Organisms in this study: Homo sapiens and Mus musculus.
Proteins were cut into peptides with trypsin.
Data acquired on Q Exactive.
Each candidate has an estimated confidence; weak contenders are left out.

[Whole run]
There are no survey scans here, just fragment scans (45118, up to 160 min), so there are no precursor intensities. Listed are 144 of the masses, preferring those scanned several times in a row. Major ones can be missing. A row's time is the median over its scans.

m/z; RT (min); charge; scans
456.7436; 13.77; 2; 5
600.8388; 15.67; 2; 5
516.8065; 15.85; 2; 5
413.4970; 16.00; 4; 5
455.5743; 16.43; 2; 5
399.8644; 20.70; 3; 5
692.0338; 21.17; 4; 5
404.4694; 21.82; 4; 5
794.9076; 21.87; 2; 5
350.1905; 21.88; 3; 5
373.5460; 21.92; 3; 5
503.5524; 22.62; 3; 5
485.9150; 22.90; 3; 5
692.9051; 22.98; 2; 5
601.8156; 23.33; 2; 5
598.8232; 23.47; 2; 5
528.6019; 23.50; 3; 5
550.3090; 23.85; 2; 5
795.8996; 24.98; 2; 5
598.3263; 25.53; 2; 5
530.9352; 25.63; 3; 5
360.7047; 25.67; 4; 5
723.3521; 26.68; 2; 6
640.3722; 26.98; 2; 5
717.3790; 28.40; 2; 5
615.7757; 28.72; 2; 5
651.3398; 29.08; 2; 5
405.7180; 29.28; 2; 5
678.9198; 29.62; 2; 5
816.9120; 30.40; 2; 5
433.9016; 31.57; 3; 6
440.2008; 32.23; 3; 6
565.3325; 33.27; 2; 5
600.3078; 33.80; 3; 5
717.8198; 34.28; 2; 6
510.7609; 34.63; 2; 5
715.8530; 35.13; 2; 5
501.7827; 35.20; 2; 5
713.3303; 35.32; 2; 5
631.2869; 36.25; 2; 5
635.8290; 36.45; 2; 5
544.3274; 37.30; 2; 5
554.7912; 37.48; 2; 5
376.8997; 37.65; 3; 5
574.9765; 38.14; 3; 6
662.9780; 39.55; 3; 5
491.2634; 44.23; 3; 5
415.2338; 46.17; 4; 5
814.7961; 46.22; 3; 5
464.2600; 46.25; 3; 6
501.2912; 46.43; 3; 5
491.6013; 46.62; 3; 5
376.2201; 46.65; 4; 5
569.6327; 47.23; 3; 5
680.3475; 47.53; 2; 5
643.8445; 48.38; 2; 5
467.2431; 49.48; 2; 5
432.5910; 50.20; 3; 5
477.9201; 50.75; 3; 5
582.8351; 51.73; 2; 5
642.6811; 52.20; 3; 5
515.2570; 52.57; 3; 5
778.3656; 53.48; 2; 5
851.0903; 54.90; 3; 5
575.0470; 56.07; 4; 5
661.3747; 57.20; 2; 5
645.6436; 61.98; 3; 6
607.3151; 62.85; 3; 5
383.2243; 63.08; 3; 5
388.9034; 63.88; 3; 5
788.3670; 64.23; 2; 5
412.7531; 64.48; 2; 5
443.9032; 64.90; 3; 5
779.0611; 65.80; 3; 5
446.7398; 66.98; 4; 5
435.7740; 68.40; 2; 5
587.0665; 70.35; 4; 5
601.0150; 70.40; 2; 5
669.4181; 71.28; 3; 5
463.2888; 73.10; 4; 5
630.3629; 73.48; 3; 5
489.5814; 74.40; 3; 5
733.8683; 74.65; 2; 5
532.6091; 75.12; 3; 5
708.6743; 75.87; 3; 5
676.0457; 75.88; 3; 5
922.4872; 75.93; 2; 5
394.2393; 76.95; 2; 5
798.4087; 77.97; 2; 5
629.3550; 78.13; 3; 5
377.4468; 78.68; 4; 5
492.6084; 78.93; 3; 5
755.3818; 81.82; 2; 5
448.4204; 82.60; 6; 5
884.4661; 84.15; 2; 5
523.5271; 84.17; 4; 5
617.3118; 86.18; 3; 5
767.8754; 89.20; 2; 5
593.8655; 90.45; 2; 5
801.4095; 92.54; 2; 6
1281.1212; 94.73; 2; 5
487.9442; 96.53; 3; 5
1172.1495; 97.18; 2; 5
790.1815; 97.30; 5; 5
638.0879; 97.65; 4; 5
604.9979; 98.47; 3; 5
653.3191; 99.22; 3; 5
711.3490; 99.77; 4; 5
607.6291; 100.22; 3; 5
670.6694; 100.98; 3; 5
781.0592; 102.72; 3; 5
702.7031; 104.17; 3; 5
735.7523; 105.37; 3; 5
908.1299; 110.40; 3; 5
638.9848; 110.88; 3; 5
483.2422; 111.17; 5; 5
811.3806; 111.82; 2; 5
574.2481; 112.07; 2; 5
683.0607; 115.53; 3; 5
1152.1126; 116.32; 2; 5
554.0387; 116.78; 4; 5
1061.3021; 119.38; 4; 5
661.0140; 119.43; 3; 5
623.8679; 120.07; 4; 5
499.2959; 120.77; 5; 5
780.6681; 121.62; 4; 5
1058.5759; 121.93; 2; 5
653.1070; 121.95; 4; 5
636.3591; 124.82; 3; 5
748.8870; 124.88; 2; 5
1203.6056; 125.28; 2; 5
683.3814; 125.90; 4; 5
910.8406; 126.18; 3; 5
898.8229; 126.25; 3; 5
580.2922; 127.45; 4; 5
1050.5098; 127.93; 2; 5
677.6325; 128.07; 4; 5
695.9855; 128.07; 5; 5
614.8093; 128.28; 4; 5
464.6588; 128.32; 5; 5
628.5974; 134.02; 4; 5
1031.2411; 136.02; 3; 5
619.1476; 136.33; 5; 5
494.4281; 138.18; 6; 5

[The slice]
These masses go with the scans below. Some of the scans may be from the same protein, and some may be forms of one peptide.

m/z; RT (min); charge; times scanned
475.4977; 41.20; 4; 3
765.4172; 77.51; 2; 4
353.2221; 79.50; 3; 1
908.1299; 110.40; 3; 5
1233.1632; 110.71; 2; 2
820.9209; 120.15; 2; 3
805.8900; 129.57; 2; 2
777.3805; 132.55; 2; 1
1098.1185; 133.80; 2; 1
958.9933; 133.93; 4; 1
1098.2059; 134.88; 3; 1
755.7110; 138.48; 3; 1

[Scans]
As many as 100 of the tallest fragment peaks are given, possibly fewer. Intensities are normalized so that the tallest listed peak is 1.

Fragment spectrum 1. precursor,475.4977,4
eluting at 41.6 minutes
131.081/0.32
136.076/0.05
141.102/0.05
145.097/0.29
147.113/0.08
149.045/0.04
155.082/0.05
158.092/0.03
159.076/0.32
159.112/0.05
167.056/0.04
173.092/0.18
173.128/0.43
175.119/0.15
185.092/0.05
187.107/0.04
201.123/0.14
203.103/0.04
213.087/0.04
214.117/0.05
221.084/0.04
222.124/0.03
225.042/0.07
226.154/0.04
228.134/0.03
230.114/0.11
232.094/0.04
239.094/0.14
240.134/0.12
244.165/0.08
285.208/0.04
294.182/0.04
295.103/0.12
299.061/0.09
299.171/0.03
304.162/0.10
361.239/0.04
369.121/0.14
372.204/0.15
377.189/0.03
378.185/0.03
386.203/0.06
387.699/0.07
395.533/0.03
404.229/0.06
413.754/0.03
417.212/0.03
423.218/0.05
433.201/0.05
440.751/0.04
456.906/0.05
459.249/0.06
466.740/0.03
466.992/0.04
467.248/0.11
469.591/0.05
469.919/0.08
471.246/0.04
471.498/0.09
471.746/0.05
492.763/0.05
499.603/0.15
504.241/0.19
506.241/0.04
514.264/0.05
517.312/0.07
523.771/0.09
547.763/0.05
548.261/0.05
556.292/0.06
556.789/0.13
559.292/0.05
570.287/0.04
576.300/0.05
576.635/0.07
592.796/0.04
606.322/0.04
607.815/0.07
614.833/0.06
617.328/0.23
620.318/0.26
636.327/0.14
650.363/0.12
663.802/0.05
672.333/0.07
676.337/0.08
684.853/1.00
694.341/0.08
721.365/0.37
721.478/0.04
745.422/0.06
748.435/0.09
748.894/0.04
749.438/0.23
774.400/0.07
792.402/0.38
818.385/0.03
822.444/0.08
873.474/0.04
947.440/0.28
Ions assigned:
175.119	y1
459.249	y9²⁺
523.771	y10²⁺
559.292	y11²⁺
607.815	y12²⁺
636.327	y13²⁺
684.853	y14²⁺
456.906	y14³⁺
748.894	y15²⁺
499.603	y15³⁺
576.300	y17³⁺
173.092	b2
158.092	y1-NH3
676.337	y14-NH3²⁺
155.082	b2-H2O
145.097	a2
471.246	parent-NH3⁴⁺
230.114	int ASA
576.635	y17³⁺ iso1
What it could be:
* TATEKPGPAEAARQASASR	99%
Another precursor seems to contribute: RKEEEVQQQKLAEER (4+), giving y2 304.162, y4 504.241, y5 617.328, b5 672.333, y6 745.422, y7 873.474

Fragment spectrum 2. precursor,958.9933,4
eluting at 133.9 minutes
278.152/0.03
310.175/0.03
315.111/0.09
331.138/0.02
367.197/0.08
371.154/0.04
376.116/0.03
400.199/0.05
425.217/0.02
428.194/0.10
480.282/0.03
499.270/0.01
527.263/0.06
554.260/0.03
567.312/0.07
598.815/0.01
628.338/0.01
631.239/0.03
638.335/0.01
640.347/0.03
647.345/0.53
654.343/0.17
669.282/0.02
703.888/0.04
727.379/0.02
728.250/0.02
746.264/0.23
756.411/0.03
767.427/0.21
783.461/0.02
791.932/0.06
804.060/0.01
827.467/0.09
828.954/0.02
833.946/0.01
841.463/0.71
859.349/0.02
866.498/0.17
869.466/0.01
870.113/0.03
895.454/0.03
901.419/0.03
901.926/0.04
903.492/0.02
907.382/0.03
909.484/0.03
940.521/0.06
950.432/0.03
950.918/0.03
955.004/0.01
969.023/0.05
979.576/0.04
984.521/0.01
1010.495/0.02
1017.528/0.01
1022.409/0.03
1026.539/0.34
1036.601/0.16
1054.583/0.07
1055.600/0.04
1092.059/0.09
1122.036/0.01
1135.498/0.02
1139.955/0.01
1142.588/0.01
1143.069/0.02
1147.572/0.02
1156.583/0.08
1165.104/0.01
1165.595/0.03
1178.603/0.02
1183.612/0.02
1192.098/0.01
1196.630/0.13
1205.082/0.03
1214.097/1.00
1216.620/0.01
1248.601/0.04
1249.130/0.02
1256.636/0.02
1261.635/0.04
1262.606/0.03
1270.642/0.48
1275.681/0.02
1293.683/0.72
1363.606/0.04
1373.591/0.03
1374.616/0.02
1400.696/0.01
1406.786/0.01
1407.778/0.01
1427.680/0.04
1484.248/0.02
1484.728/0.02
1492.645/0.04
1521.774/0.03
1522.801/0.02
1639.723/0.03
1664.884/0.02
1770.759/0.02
Ions assigned:
310.175	y2
367.197	y3
480.282	y4
567.312	y5
654.343	y6
767.427	y7
866.498	y8
979.576	y9
1036.601	y10
1196.630	y11
598.815	y11²⁺
1293.683	y12
647.345	y12²⁺
1406.786	y13
703.888	y13²⁺
1521.774	y14
783.461	b7
1054.583	b10
1183.612	b11
756.411	b14²⁺
791.932	b15²⁺
841.463	b16²⁺
940.521	b18²⁺
969.023	b19²⁺
1026.539	b20²⁺
1092.059	b21²⁺
1156.583	b22²⁺
1214.097	b23²⁺
1270.642	b24²⁺
1427.680	b27²⁺
1484.248	b28²⁺
1275.681	y12-H2O
638.335	y12-H2O²⁺
1664.884	b16-NH3
1017.528	b20-H2O²⁺
1147.572	b22-H2O²⁺
1205.082	b23-H2O²⁺
1261.635	b24-H2O²⁺
315.111	int PC[Carbamidomethyl]G
371.154	int PTGD
376.116	int DME
428.194	int LPC[Carbamidomethyl]G
527.263	int PC[Carbamidomethyl]GLV
631.239	int PTGDME
640.347	int PC[Carbamidomethyl]GLVL
1407.778	y13 iso1
What it could be:
* LAVTRLEGVDEATRAVPTGDMEDLPC[Carbamidomethyl]GLVLSSIGYK	99%

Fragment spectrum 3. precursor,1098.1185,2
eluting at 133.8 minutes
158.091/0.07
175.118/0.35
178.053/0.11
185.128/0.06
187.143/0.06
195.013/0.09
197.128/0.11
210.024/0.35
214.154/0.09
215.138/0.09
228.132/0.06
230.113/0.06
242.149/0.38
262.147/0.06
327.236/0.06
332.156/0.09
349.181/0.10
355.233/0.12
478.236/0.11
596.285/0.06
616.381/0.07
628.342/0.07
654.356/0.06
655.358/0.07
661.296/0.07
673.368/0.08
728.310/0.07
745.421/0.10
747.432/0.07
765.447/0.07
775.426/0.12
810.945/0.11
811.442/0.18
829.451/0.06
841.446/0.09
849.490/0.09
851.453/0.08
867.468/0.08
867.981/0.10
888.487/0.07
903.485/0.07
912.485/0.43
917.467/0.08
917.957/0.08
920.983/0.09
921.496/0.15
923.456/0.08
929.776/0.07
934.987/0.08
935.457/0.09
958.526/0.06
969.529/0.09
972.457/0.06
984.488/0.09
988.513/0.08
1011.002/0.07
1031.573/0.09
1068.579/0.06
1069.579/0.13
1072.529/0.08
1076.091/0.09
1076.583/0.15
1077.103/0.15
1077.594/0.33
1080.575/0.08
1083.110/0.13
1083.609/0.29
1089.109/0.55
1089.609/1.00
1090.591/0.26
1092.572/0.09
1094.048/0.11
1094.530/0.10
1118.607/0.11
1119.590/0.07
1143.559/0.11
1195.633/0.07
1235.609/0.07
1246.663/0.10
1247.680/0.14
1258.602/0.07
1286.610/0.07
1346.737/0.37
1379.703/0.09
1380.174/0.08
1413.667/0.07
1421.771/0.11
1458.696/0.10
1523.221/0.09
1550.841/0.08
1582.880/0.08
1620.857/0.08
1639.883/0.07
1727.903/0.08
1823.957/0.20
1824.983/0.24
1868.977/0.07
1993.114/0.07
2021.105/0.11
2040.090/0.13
Ions assigned:
175.118	y1
262.147	y2
349.181	y3
1346.737	y13
242.149	b3
355.233	b4
849.490	b9
1421.771	b15
775.426	b16²⁺
810.945	b17²⁺
2021.105	b21
158.091	y1-NH3
332.156	y3-NH3
1582.880	y15-NH3
1639.883	y16-NH3
1823.957	y18-NH3
912.485	y18-NH3²⁺
958.526	b20-H2O²⁺
214.154	a3
327.236	a4
1993.114	a21
1089.109	parent-H2O²⁺
1089.609	parent-NH3²⁺
811.442	b17²⁺ iso1
What it could be:
* AGLLPSGPRPGYAAIQALLSSR	90%

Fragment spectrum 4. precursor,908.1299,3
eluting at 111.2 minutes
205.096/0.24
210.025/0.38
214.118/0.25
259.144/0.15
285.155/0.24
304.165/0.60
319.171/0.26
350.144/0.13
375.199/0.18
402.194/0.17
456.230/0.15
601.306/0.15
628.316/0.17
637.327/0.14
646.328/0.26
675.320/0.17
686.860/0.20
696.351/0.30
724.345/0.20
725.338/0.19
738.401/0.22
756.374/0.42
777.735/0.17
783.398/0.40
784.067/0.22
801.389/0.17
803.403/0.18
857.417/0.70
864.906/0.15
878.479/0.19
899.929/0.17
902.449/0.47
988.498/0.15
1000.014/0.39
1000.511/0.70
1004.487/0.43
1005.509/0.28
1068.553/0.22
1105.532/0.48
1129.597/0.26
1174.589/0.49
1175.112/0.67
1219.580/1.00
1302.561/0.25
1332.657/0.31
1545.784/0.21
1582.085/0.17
Ions assigned:
319.171	y3
456.230	y4
628.316	y6
756.374	y7
857.417	y8
1004.487	y9
1105.532	y10
1219.580	y11
1332.657	y12
1545.784	y14
1000.014	y18²⁺
1068.553	y19²⁺
1174.589	y21²⁺
205.096	b2
304.165	b3
375.199	b4
724.345	b7
646.328	b12²⁺
402.194	b8-H2O²⁺
637.327	b12-H2O²⁺
686.860	b13-H2O²⁺
902.449	parent-NH3³⁺
214.118	int NV
350.144	int PDH
1000.511	y18²⁺ iso1
What it could be:
* FGVAPDHPEVKNVINTFTQTAHSGR	99%

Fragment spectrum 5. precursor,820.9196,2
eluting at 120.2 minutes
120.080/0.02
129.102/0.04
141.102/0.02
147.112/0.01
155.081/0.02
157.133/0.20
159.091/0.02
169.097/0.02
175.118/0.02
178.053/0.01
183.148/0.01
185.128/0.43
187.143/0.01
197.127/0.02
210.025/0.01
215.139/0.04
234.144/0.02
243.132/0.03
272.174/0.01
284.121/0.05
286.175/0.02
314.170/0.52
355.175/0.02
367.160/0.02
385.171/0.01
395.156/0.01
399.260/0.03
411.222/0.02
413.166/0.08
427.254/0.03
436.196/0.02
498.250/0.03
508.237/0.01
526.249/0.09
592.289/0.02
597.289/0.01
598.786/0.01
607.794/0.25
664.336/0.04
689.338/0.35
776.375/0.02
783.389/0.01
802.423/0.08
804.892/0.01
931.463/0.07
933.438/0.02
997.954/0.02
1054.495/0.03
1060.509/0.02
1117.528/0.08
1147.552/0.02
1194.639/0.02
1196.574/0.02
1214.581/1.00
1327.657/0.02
Ions assigned:
175.118	y1
436.196	y4
592.289	y6
689.338	y7
802.423	y8
931.463	y9
1060.509	y10
1117.528	y11
1214.581	y12
607.794	y12²⁺
1327.657	y13
664.336	y13²⁺
185.128	b2
314.170	b3
427.254	b4
1196.574	y12-H2O
598.786	y12-H2O²⁺
157.133	a2
286.175	a3
399.260	a4
155.081	int PG
215.139	int LE-CO
243.132	int LE
284.121	int PGE
413.166	int PGEE
526.249	int PGEEL
What it could be:
* ALEIPGEELPGVCSAR	99%

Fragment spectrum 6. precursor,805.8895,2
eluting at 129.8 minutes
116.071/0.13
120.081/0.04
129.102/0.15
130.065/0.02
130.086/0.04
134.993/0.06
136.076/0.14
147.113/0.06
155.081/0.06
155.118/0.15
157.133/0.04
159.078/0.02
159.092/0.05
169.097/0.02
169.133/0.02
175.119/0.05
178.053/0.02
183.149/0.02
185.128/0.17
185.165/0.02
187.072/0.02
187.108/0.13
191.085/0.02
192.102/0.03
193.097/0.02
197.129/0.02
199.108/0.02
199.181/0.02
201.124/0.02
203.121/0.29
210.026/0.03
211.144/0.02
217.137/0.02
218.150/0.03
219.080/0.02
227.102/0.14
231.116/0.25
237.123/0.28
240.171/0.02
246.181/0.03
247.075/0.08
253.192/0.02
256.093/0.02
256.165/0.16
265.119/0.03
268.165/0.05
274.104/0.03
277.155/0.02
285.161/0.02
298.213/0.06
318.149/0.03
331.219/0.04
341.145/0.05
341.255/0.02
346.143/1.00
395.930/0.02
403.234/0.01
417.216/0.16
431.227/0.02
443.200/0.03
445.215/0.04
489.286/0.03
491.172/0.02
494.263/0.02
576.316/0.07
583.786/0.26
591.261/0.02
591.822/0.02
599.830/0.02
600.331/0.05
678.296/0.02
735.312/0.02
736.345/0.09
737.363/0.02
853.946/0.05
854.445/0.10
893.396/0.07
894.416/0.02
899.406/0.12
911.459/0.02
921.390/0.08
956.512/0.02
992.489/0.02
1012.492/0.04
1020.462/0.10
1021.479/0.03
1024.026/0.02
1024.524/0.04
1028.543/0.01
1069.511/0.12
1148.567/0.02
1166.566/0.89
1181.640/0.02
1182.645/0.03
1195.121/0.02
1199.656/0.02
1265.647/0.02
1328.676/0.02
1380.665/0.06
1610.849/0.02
Ions assigned:
147.113	y1
246.181	y2
489.286	y4
576.316	y5
736.345	y6
899.406	y7
1012.492	y8
1069.511	y9
1166.566	y10
583.786	y10²⁺
1265.647	y11
1380.665	y12
231.116	b2
346.143	b3
445.215	b4
129.102	y1-H2O
130.086	y1-NH3
1148.567	y10-H2O
203.121	a2
318.149	a3
417.216	a4
155.081	int PG
169.133	int VP-CO
197.129	int VP
219.080	int MD-CO
247.075	int MD
268.165	int PGL
277.155	int LY
431.227	int PGLY
443.200	int MDVP
491.172	int C[Carbamidomethyl]SGW
591.261	int PGLYC[Carbamidomethyl]
678.296	int PGLYC[Carbamidomethyl]S
136.076	imm Y
159.092	imm W
What it could be:
* VMDVPGLYC[Carbamidomethyl]SGWVK	99%

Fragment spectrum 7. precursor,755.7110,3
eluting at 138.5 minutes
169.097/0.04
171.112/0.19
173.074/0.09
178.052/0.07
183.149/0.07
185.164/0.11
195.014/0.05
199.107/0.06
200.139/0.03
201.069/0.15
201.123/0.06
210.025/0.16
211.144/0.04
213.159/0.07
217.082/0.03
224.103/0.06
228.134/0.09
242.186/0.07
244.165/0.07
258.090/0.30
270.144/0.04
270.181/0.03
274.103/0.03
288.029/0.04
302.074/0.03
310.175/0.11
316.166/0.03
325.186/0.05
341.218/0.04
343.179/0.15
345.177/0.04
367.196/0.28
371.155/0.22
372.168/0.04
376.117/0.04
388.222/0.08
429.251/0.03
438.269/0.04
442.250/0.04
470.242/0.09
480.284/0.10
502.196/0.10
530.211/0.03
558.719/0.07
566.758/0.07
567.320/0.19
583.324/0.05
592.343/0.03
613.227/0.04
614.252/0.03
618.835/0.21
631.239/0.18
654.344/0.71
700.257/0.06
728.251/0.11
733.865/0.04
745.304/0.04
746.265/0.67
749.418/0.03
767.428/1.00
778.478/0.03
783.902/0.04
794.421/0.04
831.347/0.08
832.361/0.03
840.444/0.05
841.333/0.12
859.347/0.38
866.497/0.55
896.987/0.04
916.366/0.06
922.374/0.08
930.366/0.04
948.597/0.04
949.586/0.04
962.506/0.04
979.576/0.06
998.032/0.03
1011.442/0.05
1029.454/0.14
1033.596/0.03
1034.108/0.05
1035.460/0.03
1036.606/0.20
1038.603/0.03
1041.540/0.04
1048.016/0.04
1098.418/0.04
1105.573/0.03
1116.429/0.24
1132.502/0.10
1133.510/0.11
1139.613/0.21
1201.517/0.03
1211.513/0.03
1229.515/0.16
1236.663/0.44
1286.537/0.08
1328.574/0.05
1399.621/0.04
Compared with scan 2, this peptide measures about 1567.83 Da lighter. Recurring here: that scan's y2, y3, y4, y6, y7, y8, y9 and y10.
Ions assigned:
310.175	y2
367.196	y3
480.284	y4
654.344	y6
767.428	y7
866.497	y8
979.576	y9
1036.606	y10
1139.613	y11
1236.663	y12
618.835	y12²⁺
1048.016	y20²⁺
171.112	b2
916.366	b9
1029.454	b10
1229.515	b12
1286.537	b13
1399.621	b14
749.418	y7-H2O
1011.442	b10-H2O
1211.513	b12-H2O
1201.517	a12
173.074	int PC-CO
183.149	int LP-CO
185.164	int LV-CO
199.107	int PT
201.069	int PC
201.123	int LS
211.144	int LP
213.159	int LV
258.090	int PCG
270.181	int GLV
274.103	int TGD
345.177	int SSIG
371.155	int PTGD
376.117	int DME
470.242	int PCGLV
502.196	int PTGDM
583.324	int PCGLVL
631.239	int PTGDME
What it could be:
* AVPTGDMEDLPCGLVLSSIGYK	99%

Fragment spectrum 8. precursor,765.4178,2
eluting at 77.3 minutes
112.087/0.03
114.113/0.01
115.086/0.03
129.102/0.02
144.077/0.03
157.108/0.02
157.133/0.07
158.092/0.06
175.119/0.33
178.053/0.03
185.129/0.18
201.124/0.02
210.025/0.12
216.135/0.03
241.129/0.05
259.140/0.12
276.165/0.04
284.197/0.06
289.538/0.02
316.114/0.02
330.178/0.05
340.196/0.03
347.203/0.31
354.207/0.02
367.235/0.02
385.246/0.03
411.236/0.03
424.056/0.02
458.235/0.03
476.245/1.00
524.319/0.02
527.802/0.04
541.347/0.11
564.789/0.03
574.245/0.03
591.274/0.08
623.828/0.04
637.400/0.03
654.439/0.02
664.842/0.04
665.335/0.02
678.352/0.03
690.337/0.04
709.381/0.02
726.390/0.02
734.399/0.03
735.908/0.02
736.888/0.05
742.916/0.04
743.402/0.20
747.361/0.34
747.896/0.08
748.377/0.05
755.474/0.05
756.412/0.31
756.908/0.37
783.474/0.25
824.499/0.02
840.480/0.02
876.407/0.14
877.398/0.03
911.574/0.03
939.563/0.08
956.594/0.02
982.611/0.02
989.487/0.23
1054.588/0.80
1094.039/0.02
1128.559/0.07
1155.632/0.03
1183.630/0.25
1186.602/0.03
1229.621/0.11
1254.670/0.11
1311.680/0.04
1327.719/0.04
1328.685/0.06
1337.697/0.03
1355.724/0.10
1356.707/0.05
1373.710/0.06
Relative to scan 2, this peptide measures about 2303.12 Da lighter. Shared peaks include scan 2's b7, b10 and b11.
Ions assigned:
175.119	y1
276.165	y2
347.203	y3
476.245	y4
591.274	y5
690.337	y6
747.361	y7
876.407	y8
989.487	y9
623.828	y11²⁺
185.129	b2
284.197	b3
385.246	b4
541.347	b5
654.439	b6
783.474	b7
840.480	b8
939.563	b9
1054.588	b10
527.802	b10²⁺
1183.630	b11
1254.670	b12
1355.724	b13
678.352	b13²⁺
157.108	y1-H2O
158.092	y1-NH3
259.140	y2-NH3
330.178	y3-NH3
458.235	y4-H2O
574.245	y5-NH3
1128.559	y10-NH3
564.789	y10-NH3²⁺
1229.621	y11-NH3
1327.719	y12-H2O
1328.685	y12-NH3
664.842	y12-NH3²⁺
367.235	b4-H2O
524.319	b5-NH3
637.400	b6-NH3
1337.697	b13-H2O
157.133	a2
755.474	a7
911.574	a9
1155.632	a11
756.412	parent-H2O²⁺
756.908	parent-NH3²⁺
201.124	int VT
316.114	int DEA
112.087	imm R-NH3
What it could be:
* LAVTRLEGVDEATR	99%

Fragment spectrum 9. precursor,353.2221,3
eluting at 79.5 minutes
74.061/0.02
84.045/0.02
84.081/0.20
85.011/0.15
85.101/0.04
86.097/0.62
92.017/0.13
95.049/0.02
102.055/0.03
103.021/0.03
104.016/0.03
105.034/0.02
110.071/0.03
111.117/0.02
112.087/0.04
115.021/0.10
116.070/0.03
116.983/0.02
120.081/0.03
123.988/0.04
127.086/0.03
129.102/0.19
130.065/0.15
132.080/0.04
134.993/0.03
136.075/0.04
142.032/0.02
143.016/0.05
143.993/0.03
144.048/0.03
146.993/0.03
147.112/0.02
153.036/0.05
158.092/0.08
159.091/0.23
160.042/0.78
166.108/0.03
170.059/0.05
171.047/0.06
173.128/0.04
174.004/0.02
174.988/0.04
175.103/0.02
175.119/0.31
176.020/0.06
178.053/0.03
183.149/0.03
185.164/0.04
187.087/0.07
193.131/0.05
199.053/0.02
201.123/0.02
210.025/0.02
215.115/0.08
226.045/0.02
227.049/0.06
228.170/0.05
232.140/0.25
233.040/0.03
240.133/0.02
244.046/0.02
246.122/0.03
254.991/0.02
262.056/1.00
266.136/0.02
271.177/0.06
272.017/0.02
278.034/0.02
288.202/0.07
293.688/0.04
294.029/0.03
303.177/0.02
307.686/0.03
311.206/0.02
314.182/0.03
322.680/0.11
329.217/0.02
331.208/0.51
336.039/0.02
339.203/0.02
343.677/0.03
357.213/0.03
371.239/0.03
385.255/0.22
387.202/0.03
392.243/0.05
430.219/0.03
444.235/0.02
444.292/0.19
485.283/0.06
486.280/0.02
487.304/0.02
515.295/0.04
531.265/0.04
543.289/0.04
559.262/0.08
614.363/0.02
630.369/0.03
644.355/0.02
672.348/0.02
Ions assigned:
175.119	y1
232.140	y2
331.208	y3
166.108	y3²⁺
444.292	y4
630.369	y5
228.170	b2
329.217	b3
614.363	b5
307.686	b5²⁺
158.092	y1-NH3
215.115	y2-NH3
314.182	y3-NH3
311.206	b3-H2O
387.202	int TVW
515.295	int KTVW
74.061	imm T
84.081	imm K-NH3
86.097	imm L/I
112.087	imm R-NH3
159.091	imm W
What it could be:
* VKTVWLVGR	90%
* VKTVWIVGR	10%
The sequence fits with Ile and with Leu.

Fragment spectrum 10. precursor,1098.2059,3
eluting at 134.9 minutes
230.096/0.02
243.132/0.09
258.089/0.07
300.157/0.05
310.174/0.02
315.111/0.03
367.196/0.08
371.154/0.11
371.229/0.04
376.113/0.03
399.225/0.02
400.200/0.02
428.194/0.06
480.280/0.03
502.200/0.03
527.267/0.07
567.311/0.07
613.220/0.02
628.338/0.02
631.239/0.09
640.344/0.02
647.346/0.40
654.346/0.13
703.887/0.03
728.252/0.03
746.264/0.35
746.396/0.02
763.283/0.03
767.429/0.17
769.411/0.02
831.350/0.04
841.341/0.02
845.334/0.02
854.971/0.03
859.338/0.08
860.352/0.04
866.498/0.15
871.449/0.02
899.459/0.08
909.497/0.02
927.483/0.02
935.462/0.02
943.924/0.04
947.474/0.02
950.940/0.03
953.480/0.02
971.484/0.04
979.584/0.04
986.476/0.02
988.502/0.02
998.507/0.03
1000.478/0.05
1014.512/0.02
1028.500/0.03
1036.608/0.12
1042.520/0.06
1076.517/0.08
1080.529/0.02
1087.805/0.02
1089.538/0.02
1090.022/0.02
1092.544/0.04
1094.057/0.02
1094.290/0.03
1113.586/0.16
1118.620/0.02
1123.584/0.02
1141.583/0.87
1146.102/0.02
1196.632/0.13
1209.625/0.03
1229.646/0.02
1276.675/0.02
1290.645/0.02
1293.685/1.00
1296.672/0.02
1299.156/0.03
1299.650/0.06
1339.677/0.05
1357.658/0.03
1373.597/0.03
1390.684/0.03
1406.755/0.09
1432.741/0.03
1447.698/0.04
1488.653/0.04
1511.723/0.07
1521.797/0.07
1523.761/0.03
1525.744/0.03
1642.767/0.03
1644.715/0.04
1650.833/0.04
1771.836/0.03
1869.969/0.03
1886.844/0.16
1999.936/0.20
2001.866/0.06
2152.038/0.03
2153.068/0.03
Relative to scan 2, the neutral mass is about 540.35 Da lighter. Recurring here: scan 2's y8, y9, y10, y11, y12, y12²⁺, y13²⁺ and y14. Moved by the same mass, divided by the ion's charge: that scan's b23²⁺ to 943.924 (b18²⁺ here), b24²⁺ to 1000.478 (b19²⁺ here).
Ions assigned:
310.174	y2
367.196	y3
480.280	y4
567.311	y5
654.346	y6
767.429	y7
866.498	y8
979.584	y9
1036.608	y10
1196.632	y11
1293.685	y12
647.346	y12²⁺
1406.755	y13
703.887	y13²⁺
1521.797	y14
1650.833	y15
2152.038	y20
1076.517	y20²⁺
1447.698	y27²⁺
1525.744	y29²⁺
243.132	b2
300.157	b3
399.225	b4
971.484	b9
1042.520	b10
1141.583	b11
1339.677	b13
1511.723	b15
1642.767	b16
1771.836	b17
1886.844	b18
943.924	b18²⁺
1999.936	b19
1000.478	b19²⁺
1276.675	y12-NH3
953.480	b9-H2O
1123.584	b11-H2O
371.229	a4
1113.586	a11
1092.544	parent-NH3³⁺
230.096	int PC[Carbamidomethyl]-CO
258.089	int PC[Carbamidomethyl]
315.111	int PC[Carbamidomethyl]G
371.154	int PTGD
376.113	int DME
428.194	int LPC[Carbamidomethyl]G
502.200	int PTGDM
527.267	int PC[Carbamidomethyl]GLV
631.239	int PTGDME
640.344	int PC[Carbamidomethyl]GLVL
What it could be:
* LEGVDEATRAVPTGDMEDLPC[Carbamidomethyl]GLVLSSIGYK	99%

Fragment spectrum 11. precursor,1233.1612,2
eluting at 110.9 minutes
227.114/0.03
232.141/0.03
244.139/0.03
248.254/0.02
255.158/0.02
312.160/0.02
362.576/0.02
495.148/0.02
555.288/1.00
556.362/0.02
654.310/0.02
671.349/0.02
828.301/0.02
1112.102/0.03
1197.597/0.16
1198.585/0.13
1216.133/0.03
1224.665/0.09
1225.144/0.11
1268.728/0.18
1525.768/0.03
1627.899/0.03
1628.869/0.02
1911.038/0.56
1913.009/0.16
Ions assigned:
232.141	y2
671.349	y6
1268.728	y12
1627.899	y15
1911.038	y18
244.139	b2
555.288	b5
1197.597	b11
654.310	y6-NH3
227.114	b2-NH3
1224.665	parent-NH3²⁺
What it could be:
* SRPVDPSVPFDSKLGVIPNVEGR	90%

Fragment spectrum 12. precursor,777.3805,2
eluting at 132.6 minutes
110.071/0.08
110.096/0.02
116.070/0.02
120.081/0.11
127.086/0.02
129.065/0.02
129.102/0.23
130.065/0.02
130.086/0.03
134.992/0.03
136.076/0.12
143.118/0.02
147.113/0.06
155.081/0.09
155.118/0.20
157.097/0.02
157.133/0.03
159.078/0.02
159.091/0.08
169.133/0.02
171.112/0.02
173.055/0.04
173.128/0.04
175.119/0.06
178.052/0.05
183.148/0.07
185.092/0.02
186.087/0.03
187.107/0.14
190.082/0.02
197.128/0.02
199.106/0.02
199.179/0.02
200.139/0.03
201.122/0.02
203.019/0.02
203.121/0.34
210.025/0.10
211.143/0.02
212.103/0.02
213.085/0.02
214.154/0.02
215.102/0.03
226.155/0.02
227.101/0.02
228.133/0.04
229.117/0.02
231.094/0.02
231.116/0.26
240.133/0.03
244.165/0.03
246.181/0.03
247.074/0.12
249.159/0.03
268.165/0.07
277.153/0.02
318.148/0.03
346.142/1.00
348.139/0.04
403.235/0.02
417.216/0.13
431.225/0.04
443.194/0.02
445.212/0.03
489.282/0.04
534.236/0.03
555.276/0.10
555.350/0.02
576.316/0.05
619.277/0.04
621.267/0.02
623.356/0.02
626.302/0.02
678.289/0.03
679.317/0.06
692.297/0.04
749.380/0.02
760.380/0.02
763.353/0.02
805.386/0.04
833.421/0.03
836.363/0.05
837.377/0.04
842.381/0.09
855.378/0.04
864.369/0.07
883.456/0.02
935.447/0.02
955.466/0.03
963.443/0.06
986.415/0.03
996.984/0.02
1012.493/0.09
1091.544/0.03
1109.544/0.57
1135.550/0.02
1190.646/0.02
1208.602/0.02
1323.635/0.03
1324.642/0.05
Relative to scan 6, the neutral mass is about 57.02 Da lighter. Shared peaks include that scan's b2, b3, b4, y1, y2, y4 and y5. Shifted by that mass: scan 6's y6 to 679.317, y7 to 842.381, y8 to 955.466, y9 to 1012.493, y10 to 1109.544.
Ions assigned:
147.113	y1
246.181	y2
489.282	y4
576.316	y5
679.317	y6
842.381	y7
955.466	y8
1012.493	y9
1109.544	y10
555.276	y10²⁺
1208.602	y11
1323.635	y12
231.116	b2
346.142	b3
445.212	b4
129.102	y1-H2O
130.086	y1-NH3
1091.544	y10-H2O
203.121	a2
318.148	a3
417.216	a4
127.086	int PG-CO
143.118	int GL-CO
155.081	int PG
169.133	int VP-CO
171.112	int GL
187.107	int DV-CO
197.128	int VP
215.102	int DV
247.074	int MD
249.159	int LY-CO
268.165	int PGL
277.153	int LY
431.225	int PGLY
443.194	int MDVP
534.236	int PGLYC
621.267	int PGLYCS
136.076	imm Y
159.091	imm W
1324.642	y12 iso1
What it could be:
* VMDVPGLYCSGWVK	99%

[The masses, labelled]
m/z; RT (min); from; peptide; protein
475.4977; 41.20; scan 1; TATEKPGPAEAARQASASR; FDXR
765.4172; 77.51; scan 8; LAVTRLEGVDEATR; FDXR
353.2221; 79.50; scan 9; VKTVWLVGR; FDXR
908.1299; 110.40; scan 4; FGVAPDHPEVKNVINTFTQTAHSGR; FDXR
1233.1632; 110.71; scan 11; SRPVDPSVPFDSKLGVIPNVEGR; FDXR
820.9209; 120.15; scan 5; ALEIPGEELPGVCSAR; FDXR
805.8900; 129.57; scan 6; VMDVPGLYC[Carbamidomethyl]SGWVK; FDXR
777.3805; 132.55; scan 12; VMDVPGLYCSGWVK; FDXR
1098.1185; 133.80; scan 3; AGLLPSGPRPGYAAIQALLSSR; FDXR
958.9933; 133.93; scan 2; LAVTRLEGVDEATRAVPTGDMEDLPC[Carbamidomethyl]GLVLSSIGYK; FDXR
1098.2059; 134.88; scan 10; LEGVDEATRAVPTGDMEDLPC[Carbamidomethyl]GLVLSSIGYK; FDXR
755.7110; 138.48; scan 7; AVPTGDMEDLPCGLVLSSIGYK; FDXR

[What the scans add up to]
- Scans 1, 2, 3, 4, 5, 6, 7, 8, 9, 10, 11 and 12: 11 peptides of NADPH:adrenodoxin oxidoreductase, mitochondrial (FDXR, P22570). These scans cover residues 80-104, 140-155, 220-228, 283-301, 328-400 and 427-448 of its 491 residues.